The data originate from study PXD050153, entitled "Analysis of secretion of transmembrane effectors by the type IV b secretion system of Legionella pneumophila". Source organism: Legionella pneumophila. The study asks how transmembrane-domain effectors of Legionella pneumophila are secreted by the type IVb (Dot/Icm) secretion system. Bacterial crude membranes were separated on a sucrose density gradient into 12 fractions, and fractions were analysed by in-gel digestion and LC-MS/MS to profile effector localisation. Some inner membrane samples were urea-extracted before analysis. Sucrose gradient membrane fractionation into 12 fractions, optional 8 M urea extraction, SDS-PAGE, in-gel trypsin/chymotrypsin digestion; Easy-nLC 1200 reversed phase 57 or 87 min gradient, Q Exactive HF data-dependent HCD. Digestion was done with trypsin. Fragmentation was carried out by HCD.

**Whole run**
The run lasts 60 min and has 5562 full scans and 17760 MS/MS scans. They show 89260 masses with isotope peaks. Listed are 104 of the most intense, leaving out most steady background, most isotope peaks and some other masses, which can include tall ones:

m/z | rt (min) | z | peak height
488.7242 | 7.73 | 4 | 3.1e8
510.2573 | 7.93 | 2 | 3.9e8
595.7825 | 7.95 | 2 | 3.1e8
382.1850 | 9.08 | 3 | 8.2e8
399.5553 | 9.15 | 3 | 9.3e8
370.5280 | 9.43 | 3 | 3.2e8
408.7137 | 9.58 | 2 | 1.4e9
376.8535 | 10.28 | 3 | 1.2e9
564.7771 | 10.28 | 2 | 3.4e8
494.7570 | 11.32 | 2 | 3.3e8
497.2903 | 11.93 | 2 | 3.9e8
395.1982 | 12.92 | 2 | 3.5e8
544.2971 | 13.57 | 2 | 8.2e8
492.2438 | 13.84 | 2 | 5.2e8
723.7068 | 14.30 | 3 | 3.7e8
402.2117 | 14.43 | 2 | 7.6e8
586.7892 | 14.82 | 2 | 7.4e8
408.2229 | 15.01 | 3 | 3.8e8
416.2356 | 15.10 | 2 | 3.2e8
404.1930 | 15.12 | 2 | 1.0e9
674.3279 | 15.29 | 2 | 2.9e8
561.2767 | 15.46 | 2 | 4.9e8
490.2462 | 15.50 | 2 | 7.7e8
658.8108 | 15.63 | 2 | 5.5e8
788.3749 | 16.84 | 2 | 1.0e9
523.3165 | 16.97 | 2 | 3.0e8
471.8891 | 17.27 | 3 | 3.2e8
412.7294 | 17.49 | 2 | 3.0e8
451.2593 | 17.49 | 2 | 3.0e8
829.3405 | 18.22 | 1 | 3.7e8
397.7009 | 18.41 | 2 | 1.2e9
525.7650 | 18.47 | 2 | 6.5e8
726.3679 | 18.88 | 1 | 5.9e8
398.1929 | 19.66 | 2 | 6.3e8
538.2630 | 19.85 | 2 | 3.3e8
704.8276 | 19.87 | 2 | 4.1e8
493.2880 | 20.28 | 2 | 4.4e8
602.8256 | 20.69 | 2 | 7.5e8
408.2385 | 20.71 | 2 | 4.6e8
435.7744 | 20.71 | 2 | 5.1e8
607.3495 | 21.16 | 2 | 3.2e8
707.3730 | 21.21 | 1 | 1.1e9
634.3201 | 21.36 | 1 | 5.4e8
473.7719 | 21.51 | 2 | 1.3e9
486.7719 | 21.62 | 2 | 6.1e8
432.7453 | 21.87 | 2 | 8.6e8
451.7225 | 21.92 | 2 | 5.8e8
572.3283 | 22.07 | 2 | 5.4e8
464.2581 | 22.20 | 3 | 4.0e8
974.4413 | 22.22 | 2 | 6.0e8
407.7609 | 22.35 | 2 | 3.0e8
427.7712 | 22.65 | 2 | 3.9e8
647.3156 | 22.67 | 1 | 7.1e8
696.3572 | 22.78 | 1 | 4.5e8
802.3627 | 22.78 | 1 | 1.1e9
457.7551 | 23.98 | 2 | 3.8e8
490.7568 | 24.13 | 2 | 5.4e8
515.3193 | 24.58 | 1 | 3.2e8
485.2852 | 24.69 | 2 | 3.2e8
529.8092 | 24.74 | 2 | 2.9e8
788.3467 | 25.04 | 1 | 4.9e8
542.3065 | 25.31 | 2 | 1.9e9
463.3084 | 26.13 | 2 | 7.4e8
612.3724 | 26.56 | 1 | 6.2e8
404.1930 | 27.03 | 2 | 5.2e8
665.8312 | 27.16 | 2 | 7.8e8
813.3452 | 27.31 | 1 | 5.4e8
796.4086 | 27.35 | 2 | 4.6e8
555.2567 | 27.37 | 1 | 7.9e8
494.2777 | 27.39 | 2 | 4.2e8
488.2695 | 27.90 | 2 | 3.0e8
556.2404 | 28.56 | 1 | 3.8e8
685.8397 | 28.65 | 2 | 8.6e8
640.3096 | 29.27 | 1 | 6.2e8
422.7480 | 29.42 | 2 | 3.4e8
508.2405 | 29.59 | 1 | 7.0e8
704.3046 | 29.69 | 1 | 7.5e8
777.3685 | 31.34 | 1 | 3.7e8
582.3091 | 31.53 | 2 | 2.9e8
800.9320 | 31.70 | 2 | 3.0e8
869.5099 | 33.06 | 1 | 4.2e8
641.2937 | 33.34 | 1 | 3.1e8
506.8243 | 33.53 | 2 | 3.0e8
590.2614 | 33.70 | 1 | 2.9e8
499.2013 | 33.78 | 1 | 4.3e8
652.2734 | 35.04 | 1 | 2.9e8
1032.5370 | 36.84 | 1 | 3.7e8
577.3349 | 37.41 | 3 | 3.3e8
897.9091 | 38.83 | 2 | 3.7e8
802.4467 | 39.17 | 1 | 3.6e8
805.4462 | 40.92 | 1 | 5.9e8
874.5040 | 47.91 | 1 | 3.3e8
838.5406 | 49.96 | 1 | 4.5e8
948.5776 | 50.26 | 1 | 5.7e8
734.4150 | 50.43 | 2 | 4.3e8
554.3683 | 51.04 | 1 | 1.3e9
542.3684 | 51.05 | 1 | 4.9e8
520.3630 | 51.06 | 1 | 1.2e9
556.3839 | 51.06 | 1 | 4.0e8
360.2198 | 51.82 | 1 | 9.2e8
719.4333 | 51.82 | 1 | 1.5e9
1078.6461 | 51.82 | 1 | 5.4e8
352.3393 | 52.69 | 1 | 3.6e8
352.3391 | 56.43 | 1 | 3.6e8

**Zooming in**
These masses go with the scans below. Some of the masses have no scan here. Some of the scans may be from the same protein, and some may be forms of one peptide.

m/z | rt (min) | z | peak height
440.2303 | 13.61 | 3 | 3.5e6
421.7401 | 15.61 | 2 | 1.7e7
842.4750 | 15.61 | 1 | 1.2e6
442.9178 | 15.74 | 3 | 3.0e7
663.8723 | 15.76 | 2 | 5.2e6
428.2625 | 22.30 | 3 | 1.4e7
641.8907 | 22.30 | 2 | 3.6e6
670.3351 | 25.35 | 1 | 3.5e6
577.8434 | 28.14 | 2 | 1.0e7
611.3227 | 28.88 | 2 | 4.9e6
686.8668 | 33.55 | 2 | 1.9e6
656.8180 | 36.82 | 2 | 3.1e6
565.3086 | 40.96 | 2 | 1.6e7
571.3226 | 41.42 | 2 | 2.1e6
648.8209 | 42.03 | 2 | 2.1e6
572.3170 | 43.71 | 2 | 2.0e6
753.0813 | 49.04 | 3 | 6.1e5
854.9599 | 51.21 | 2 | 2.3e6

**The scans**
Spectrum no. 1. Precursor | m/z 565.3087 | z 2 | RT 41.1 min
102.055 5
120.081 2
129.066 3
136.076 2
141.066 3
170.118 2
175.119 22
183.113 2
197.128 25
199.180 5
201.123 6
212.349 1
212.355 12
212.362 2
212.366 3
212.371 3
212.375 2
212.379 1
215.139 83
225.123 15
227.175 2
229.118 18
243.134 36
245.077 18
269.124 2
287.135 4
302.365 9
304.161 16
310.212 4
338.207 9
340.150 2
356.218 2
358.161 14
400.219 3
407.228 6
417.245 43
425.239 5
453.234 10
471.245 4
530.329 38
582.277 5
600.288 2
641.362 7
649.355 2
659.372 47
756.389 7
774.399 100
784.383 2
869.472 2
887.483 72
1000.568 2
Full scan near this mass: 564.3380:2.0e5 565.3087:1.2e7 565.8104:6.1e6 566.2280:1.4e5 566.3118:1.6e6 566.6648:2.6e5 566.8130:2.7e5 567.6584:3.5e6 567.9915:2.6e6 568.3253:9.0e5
Possible identities: {"ELLDEILER": "confident, 99%"}
Peak identities:
- y6, 774.399
- a2, 215.139
- y7, 887.483
- y5, 659.372
- y3, 417.245
- y4, 530.329
- b2, 243.134
- y1, 175.119
- internal LD, 229.118
- internal DE, 245.077
- y2, 304.161
- b2-H2O, 225.123
- internal LDE, 358.161
- b4-H2O, 453.234
- b3-H2O, 338.207
- y5-H2O, 641.362
- y6-H2O, 756.389
- internal LD-CO, 201.123
- a1, 102.055
- internal LL-CO, 199.180
- b5-H2O, 582.277
- b4, 471.245
- y2-NH3, 287.135
- y3-NH3, 400.219
- b3, 356.218
- y7-H2O, 869.472
- y8, 1000.568
- internal LL, 227.175
- b5, 600.288
- internal LDE-H2O, 340.150

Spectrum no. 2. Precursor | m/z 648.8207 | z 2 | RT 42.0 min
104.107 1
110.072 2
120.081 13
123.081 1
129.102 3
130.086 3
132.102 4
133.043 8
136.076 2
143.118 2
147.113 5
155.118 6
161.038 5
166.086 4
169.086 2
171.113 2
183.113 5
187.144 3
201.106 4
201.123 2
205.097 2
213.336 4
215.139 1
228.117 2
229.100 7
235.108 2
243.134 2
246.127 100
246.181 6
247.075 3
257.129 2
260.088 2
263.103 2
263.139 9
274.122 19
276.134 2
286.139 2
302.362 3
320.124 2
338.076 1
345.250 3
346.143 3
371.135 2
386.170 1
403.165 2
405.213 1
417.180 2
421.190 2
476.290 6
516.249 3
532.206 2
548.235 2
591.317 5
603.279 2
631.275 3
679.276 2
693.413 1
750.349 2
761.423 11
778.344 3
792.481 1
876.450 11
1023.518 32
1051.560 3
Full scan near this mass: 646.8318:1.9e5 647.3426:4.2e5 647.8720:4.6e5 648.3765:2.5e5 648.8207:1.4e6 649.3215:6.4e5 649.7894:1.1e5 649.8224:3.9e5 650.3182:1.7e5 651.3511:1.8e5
Possible identities: {"C[Carbamidomethyl]IFDGIDMVVK": "confident, 99%"}
Peak identities:
- a2, 246.127
- y9, 1023.518
- b2, 274.122
- immonium F, 120.081
- y8, 876.450
- y7, 761.423
- a1, 133.043
- y4, 476.290
- y2, 246.181
- y1, 147.113
- y5, 591.317
- y3, 345.250
- internal DMV, 346.143
- y1-H2O, 129.102
- internal DM, 247.075
- y1-NH3, 130.086
- internal DGI, 286.139
- internal GI-CO, 143.118
- b3, 421.190
- internal GI, 171.113
- internal FD, 263.103
- internal GIDM, 417.180
- internal FD-CO, 235.108
- internal FDG, 320.124

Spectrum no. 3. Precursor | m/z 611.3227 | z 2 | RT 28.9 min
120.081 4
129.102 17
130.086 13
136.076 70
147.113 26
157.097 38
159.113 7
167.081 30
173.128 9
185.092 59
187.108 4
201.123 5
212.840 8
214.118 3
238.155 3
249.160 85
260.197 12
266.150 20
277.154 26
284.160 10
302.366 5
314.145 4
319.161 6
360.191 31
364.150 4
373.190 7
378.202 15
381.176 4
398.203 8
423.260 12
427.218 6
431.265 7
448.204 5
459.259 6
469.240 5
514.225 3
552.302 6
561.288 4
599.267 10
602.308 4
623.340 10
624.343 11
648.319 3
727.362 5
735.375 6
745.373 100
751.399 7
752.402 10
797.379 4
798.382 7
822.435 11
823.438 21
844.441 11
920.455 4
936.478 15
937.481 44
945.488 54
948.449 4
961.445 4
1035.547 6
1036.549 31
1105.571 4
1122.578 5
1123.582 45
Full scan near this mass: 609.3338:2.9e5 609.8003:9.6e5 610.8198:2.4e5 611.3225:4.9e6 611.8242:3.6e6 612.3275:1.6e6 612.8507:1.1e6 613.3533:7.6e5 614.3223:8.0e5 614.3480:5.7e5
Possible identities: {"YITVPSLEGDK": "confident, 99%"}
Peak identities:
- y7, 745.373
- a2, 249.160
- immonium Y, 136.076
- internal PS, 185.092
- y9, 945.488
- internal PS-CO, 157.097
- b3-H2O, 360.191
- internal PS-H2O, 167.081
- y1, 147.113
- b2, 277.154
- internal VPS-H2O, 266.150
- y1-H2O, 129.102
- b3, 378.202
- y1-NH3, 130.086
- y8, 844.441
- internal PSLEGD, 599.267
- internal VPS, 284.160
- internal TV-CO, 173.128
- y7 2+, 373.190
- y3, 319.161
- internal PSLE, 427.218
- b4-H2O, 459.259
- y4, 448.204
- y7-H2O, 727.362
- internal TV, 201.123
- y5, 561.288
- y6, 648.319

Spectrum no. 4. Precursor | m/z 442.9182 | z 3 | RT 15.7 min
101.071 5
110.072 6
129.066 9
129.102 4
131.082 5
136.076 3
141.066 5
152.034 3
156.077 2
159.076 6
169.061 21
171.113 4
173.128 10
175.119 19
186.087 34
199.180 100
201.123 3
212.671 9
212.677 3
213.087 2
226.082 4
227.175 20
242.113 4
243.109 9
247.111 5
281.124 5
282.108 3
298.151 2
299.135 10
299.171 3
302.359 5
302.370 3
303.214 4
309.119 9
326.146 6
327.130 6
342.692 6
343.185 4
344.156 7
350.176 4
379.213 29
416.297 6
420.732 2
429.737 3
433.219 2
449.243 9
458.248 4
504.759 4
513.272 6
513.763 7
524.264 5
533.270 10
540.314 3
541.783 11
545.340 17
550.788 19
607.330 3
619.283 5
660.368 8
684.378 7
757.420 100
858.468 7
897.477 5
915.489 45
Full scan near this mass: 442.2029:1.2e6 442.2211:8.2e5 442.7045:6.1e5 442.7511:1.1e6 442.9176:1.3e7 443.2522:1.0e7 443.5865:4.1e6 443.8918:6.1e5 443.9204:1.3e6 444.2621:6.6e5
Possible identities: {"IIGQGTPDELKR": "confident, 99%"}
Peak identities:
- a2, 199.180
- y6, 757.420
- y8, 915.489
- internal GQ, 186.087
- y6 2+, 379.213
- b2, 227.175
- y10 2+, 550.788
- y1, 175.119
- y4, 545.340
- y10-H2O 2+, 541.783
- y8-H2O 2+, 449.243
- internal GQG, 243.109
- y5, 660.368
- y7, 858.468
- internal GQGT, 344.156
- y9-NH3 2+, 513.763
- internal GT, 159.076
- y3, 416.297
- y9-H2O 2+, 513.272
- y8-H2O, 897.477
- immonium Q, 101.071
- internal GT-CO, 131.082
- internal GT-H2O, 141.066
- y8 2+, 458.248
- internal IG, 171.113
- y2, 303.214
- y11 2+, 607.330
- internal IGQ, 299.171
- y7 2+, 429.737
- internal PD, 213.087
- y7-H2O 2+, 420.732

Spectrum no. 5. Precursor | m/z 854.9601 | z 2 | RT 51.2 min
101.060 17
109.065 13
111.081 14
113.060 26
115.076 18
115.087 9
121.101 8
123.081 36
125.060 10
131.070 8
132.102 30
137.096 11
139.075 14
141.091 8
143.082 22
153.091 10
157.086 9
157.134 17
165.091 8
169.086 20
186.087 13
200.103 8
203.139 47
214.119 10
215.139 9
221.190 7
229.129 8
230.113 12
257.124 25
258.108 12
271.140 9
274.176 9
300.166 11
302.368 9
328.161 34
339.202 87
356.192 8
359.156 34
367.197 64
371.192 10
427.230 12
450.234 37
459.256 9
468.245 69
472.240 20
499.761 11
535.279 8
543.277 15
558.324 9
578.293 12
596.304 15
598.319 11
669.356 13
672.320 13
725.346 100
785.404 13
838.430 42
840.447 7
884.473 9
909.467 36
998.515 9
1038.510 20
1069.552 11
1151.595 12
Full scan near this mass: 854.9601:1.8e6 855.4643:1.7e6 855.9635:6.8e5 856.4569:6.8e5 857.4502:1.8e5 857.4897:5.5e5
Possible identities: {"[Gln->pyro-Glu]-QAAITQELAEIVGGAAAL": "confident, 99%"}
Peak identities:
- b7, 725.346
- a4, 339.202
- b5, 468.245
- b4, 367.197
- y2, 203.139
- b8, 838.430
- b5-H2O, 450.234
- b9, 909.467
- internal TQE, 359.156
- y1, 132.102
- internal GGAA, 257.124
- internal AA, 143.082
- internal ITQE, 472.240
- b10, 1038.510
- b6, 596.304
- internal GGA, 186.087
- internal TQ, 230.113
- internal QE, 258.108
- b6-H2O, 578.293
- b11, 1151.595
- internal VGG, 214.119
- internal QEL, 371.192
- internal IT, 215.139
- y6, 459.256
- internal GAAA, 271.140
- internal AA-CO, 115.087
- y7, 558.324
- y3, 274.176
- internal GAA, 200.103

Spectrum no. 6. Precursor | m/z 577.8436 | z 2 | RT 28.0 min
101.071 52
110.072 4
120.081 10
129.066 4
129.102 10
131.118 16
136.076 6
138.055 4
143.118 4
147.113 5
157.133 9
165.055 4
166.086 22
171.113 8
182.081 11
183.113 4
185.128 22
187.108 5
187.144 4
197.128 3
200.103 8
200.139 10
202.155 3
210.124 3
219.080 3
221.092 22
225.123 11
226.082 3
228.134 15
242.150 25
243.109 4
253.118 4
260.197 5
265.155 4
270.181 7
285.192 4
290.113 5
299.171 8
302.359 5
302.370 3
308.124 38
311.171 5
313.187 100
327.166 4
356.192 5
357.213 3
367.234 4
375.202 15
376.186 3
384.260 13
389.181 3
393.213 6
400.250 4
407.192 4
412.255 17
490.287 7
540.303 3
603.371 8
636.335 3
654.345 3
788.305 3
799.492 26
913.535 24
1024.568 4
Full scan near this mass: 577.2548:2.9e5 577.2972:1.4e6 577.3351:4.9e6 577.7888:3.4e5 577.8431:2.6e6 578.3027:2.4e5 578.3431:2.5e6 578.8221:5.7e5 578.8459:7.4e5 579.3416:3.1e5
Possible identities: {"IQNPVLTEIK": "confident, 99%"}
Peak identities:
- immonium Q, 101.071
- y7, 799.492
- b2, 242.150
- y8, 913.535
- b2-NH3, 225.123
- y1-H2O, 129.102
- y5, 603.371
- y4, 490.287
- y1, 147.113
- y2, 260.197
- b3, 356.192
- y9-NH3, 1024.568
- y7 2+, 400.250

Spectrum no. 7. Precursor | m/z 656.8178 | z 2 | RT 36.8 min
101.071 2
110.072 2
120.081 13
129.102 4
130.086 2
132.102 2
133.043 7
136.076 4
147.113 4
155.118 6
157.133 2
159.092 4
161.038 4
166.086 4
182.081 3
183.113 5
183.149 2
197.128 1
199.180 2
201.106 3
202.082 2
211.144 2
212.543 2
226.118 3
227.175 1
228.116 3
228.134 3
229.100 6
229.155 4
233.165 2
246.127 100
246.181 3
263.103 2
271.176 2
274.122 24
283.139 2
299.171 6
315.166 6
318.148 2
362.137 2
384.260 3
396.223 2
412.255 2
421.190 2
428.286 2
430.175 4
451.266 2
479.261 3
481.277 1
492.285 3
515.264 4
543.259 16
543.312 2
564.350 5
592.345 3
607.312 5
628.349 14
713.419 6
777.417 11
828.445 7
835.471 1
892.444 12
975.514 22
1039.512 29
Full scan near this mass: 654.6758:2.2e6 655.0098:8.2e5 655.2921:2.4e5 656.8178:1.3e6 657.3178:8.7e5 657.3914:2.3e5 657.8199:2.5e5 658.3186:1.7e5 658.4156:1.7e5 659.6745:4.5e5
Relative to scan 2, the neutral mass is about 15.99 Da heavier. The peaks in common include scan 2's b2, b3, y1 and y2. Shifted by that mass: that scan's y4 to 492.285, y5 to 607.312, y7 to 777.417, y8 to 892.444, y9 to 1039.512.
Possible identities: {"C[Carbamidomethyl]IFDGIDM[Oxidation]VVK": "confident, 99%"}
Peak identities:
- a2, 246.127
- y9, 1039.512
- b2, 274.122
- y9-CH4SO, 975.514
- immonium F, 120.081
- y8, 892.444
- y7, 777.417
- a1, 133.043
- y8-CH4SO, 828.445
- y7-CH4SO, 713.419
- y5, 607.312
- y1, 147.113
- y2-NH3, 229.155
- y1-H2O, 129.102
- y4, 492.285
- y2, 246.181
- b3, 421.190
- y4-CH4SO, 428.286
- y1-NH3, 130.086
- y5-CH4SO, 543.312
- internal DM[Oxidation]V, 362.137
- internal FD, 263.103

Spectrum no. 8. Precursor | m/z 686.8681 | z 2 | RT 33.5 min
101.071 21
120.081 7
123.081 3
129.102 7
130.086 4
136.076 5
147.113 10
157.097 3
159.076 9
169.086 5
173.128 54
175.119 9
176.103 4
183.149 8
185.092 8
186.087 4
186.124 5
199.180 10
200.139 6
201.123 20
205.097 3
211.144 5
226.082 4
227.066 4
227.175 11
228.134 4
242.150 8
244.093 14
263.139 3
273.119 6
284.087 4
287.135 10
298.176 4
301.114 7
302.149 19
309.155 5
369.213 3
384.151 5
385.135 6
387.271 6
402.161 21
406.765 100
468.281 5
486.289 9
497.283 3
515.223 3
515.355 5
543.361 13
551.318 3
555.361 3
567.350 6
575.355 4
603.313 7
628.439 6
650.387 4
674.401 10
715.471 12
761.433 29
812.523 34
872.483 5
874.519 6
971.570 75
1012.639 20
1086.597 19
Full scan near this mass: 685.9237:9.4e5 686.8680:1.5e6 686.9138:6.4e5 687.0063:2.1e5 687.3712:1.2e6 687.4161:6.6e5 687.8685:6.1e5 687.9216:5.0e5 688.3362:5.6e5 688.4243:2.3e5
Possible identities: {"TGQDPISMGVLVR": "confident, 99%"}
Peak identities:
- y9, 971.570
- y7, 761.433
- b4, 402.161
- immonium Q, 101.071
- y10, 1086.597
- y5, 543.361
- y6, 674.401
- b3, 287.135
- y9 2+, 486.289
- b2, 159.076
- y1, 175.119
- internal GQD, 301.114
- y8, 874.519
- y3, 387.271
- b4-NH3, 385.135
- b4-H2O, 384.151
- internal PIS, 298.176

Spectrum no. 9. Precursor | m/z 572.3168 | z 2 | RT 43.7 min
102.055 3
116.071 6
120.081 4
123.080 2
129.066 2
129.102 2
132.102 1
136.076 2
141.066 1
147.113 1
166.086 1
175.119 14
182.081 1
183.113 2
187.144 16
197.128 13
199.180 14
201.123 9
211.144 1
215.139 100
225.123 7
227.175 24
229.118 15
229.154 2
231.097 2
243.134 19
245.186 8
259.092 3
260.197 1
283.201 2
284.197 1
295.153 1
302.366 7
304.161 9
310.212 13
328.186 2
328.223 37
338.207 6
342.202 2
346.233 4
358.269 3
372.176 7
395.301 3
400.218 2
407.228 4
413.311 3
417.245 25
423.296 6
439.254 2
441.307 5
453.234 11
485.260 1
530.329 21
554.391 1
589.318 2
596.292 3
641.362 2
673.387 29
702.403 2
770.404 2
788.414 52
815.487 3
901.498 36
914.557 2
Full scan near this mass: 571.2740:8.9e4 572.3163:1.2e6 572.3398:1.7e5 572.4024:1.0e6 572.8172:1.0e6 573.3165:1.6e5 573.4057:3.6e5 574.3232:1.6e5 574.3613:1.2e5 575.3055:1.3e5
Compared with scan 1, this peptide measures about 14.02 Da heavier. Recurring here: that scan's b2, y1, y2, y3 and y4. Shifted by that mass: scan 1's y5 to 673.387, y6 to 788.414, y7 to 901.498.
Possible identities: {"ELLDE[Methyl]ILER": "fairly confident, 90%"}
Peak identities:
- a2, 215.139
- y6, 788.414
- a3, 328.223
- y7, 901.498
- y5, 673.387
- y3, 417.245
- internal LL, 227.175
- y4, 530.329
- b2, 243.134
- internal LD, 229.118
- internal LL-CO, 199.180
- y1, 175.119
- b4-H2O, 453.234
- y2, 304.161
- internal LD-CO, 201.123
- b2-H2O, 225.123
- internal LDE[Methyl], 372.176
- b3-H2O, 338.207
- a1, 102.055
- b5-H2O, 596.292
- internal DE[Methyl], 259.092
- y6-H2O, 770.404
- y3-NH3, 400.218
- internal DE[Methyl]-CO, 231.097
- internal LLD, 342.202
- internal LLDE[Methyl], 485.260

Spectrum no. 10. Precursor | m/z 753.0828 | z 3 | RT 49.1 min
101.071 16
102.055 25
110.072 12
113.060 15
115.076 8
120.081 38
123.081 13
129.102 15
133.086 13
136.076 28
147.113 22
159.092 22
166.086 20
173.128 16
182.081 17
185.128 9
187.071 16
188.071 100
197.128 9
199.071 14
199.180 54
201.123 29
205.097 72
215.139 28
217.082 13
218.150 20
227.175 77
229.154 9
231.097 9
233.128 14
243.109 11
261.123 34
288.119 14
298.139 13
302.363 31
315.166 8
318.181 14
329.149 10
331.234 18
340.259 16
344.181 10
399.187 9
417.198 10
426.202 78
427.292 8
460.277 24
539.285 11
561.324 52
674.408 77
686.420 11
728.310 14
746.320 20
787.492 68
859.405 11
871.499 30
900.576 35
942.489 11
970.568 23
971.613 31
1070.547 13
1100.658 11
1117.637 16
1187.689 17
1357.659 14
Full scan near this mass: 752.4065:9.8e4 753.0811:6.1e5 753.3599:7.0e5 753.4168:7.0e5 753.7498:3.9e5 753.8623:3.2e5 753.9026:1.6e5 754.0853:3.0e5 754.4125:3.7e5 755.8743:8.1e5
Possible identities: {"LLLSGGGSAGEQSEALLLTELAK": "confident, 99%"}
Peak identities:
- b2, 227.175
- y6, 674.408
- y7, 787.492
- a2, 199.180
- y5, 561.324
- y8, 900.576
- y9, 971.613
- y2-NH3, 201.123
- immonium E, 102.055
- y4, 460.277
- y1, 147.113
- y2, 218.150
- y3, 331.234
- y11, 1187.689
- immonium Q, 101.071
- b3, 340.259
- y1-H2O, 129.102
- internal SEA, 288.119
- b15, 1357.659
- b12, 1070.547
- y10, 1100.658
- b11, 942.489
- internal LTE, 344.181
- b4, 427.292
- internal LSGG, 315.166

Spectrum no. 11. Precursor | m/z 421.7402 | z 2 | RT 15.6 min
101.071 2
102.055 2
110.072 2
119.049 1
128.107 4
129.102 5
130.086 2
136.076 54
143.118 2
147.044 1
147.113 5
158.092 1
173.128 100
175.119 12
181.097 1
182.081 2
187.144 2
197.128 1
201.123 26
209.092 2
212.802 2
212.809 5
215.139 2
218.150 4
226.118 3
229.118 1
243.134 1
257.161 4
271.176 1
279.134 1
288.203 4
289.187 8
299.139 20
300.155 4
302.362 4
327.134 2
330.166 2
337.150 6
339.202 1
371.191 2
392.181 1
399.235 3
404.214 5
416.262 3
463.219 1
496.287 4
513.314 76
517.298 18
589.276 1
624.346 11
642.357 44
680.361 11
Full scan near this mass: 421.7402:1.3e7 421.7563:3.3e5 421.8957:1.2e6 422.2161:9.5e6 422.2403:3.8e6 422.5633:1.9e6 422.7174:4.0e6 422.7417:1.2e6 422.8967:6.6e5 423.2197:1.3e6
Possible identities: {"SIEPQIR": "confident, 98%"}
Peak identities:
- a2, 173.128
- y4, 513.314
- y5, 642.357
- b2, 201.123
- y1, 175.119
- y5-H2O, 624.346
- y2, 288.203
- y4 2+, 257.161
- y4-NH3, 496.287
- internal PQ, 226.118
- y3-NH3, 399.235
- y3, 416.262
- immonium E, 102.055
- b3, 330.166
- internal IE-CO, 215.139
- immonium Q, 101.071
- y2-NH3, 271.176
- internal IE, 243.134
- internal PQI, 339.202
- y1-NH3, 158.092

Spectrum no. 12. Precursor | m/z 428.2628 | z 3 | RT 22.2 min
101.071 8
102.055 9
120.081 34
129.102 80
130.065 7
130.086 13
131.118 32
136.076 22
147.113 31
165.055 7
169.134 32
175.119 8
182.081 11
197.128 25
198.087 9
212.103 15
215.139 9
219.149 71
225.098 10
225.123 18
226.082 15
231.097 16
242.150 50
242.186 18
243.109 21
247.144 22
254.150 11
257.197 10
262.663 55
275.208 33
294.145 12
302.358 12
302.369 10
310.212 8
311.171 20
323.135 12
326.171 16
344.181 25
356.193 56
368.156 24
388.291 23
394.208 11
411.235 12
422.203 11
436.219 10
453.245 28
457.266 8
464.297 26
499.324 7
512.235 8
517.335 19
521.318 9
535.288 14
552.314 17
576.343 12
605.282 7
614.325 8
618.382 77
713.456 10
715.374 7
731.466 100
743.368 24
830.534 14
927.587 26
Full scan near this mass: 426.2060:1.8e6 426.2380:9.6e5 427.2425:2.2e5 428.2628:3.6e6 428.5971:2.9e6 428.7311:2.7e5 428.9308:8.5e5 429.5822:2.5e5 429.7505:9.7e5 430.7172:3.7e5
Compared with scan 6, the neutral mass is about 128.09 Da heavier. Shared peaks include scan 6's b2, b3 and y1. Moved by the same mass, divided by the ion's charge: scan 6's y2 to 388.291 (y3 here), y4 to 618.382 (y5 here), y5 to 731.466 (y6 here), y7 to 927.587 (y8 here), y7 2+ to 464.297 (y8 2+ here).
Possible identities: {"IQNPVLTEIKK": "confident, 99%"}
Peak identities:
- y6, 731.466
- y1-H2O, 129.102
- y5, 618.382
- b3, 356.193
- b2, 242.150
- y2, 275.208
- internal PV-CO, 169.134
- y1, 147.113
- b4, 453.245
- y8 2+, 464.297
- y8, 927.587
- internal LTE, 344.181
- internal PV, 197.128
- y3, 388.291
- internal QN, 243.109
- internal NPV, 311.171
- y4, 517.335
- b2-NH3, 225.123
- internal IK, 242.186
- b5, 552.314
- internal TE, 231.097
- internal LTE-H2O, 326.171
- internal NP, 212.103
- b5-NH3, 535.288
- y7, 830.534
- y1-NH3, 130.086
- y10-H2O 2+, 576.343
- y2-H2O, 257.197
- b4-NH3, 436.219
- y6-H2O, 713.456
- y9 2+, 521.318
- internal LT, 215.139
- immonium E, 102.055
- internal LTEI, 457.266
- immonium Q, 101.071
- internal PVL, 310.212
- y4-H2O, 499.324

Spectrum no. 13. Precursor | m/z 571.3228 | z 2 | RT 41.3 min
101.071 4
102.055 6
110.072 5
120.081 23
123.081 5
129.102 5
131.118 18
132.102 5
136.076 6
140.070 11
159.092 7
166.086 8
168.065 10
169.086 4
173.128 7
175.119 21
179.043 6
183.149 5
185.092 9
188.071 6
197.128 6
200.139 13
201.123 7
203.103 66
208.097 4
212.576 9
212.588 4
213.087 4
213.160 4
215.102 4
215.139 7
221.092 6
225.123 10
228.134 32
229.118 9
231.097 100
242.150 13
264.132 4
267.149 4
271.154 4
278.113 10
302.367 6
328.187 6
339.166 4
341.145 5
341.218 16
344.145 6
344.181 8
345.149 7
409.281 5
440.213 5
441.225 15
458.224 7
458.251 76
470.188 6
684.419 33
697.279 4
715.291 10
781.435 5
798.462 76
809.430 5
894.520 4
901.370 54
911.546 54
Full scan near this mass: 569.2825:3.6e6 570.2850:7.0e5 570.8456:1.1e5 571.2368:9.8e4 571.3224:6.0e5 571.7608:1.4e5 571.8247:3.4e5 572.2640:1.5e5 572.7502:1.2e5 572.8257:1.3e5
Possible identities: {"TEINLLPWR": "confident, 99%"}
Peak identities:
- b2, 231.097
- y3, 458.251
- y6, 798.462
- a2, 203.103
- y7, 911.546
- y5, 684.419
- internal IN, 228.134
- y1, 175.119
- internal INL, 341.218
- y3-NH3, 441.225
- internal IN-CO, 200.139
- b3, 344.181
- immonium W, 159.092
- b4, 458.224
- immonium E, 102.055
- b4-H2O, 440.213
- y7-NH3, 894.520
- b2-H2O, 213.087

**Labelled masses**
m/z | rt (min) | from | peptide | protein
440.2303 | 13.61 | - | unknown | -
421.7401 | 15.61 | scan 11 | SIEPQIR | ABC transporter ATP-binding protein (A0AAN5T257)
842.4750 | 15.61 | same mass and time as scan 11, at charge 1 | SIEPQIR | ABC transporter ATP-binding protein (A0AAN5T257)
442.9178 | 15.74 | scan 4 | IIGQGTPDELKR | ABC transporter ATP-binding protein (A0AAN5T257)
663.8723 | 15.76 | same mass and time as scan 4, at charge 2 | IIGQGTPDELKR | ABC transporter ATP-binding protein (A0AAN5T257)
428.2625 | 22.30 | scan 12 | IQNPVLTEIKK | Type IV pilus assembly protein PilN (A0A378K2G2)
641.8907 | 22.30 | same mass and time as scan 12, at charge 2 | IQNPVLTEIKK | Type IV pilus assembly protein PilN (A0A378K2G2)
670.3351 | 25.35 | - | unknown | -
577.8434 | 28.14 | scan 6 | IQNPVLTEIK | Type IV pilus assembly protein PilN (A0A378K2G2)
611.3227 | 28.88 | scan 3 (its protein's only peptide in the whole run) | YITVPSLEGDK | MFS transporter (A0AAN5T0X4) (rests on one peptide)
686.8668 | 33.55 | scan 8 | TGQDPISMGVLVR | ABC transporter ATP-binding protein (A0AAN5T257)
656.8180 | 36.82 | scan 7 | C[Carbamidomethyl]IFDGIDM[Oxidation]VVK | ABC transporter ATP-binding protein (A0AAN5T257)
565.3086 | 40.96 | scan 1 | ELLDEILER | atpG
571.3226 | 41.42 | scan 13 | TEINLLPWR | Type IV pilus assembly protein PilN (A0A378K2G2)
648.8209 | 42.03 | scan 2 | C[Carbamidomethyl]IFDGIDMVVK | ABC transporter ATP-binding protein (A0AAN5T257)
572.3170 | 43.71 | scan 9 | ELLDE[Methyl]ILER | atpG
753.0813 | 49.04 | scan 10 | LLLSGGGSAGEQSEALLLTELAK | Lpg2628 family Dot/Icm T4SS effector (A0AAN5SZQ9)
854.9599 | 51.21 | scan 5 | [Gln->pyro-Glu]-QAAITQELAEIVGGAAAL | atpG

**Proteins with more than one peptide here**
- Scans 1, 5 and 9: 2 peptides of ATP synthase gamma chain (atpG, Q5ZRA0). These scans cover residues 215-223 and 271-288 of its 288 residues.
- Scans 2, 4, 7, 8 and 11: 4 peptides of ABC transporter ATP-binding protein (JBJ86_11145, A0AAN5T257). These scans cover residues 19-29, 170-182 and 220-238 of its 265 residues.
- Scans 6, 12 and 13: 3 peptides of Type IV pilus assembly protein PilN (NCTC12000_01086, A0A378K2G2). These scans cover residues 2-10 and 150-160 of its 182 residues.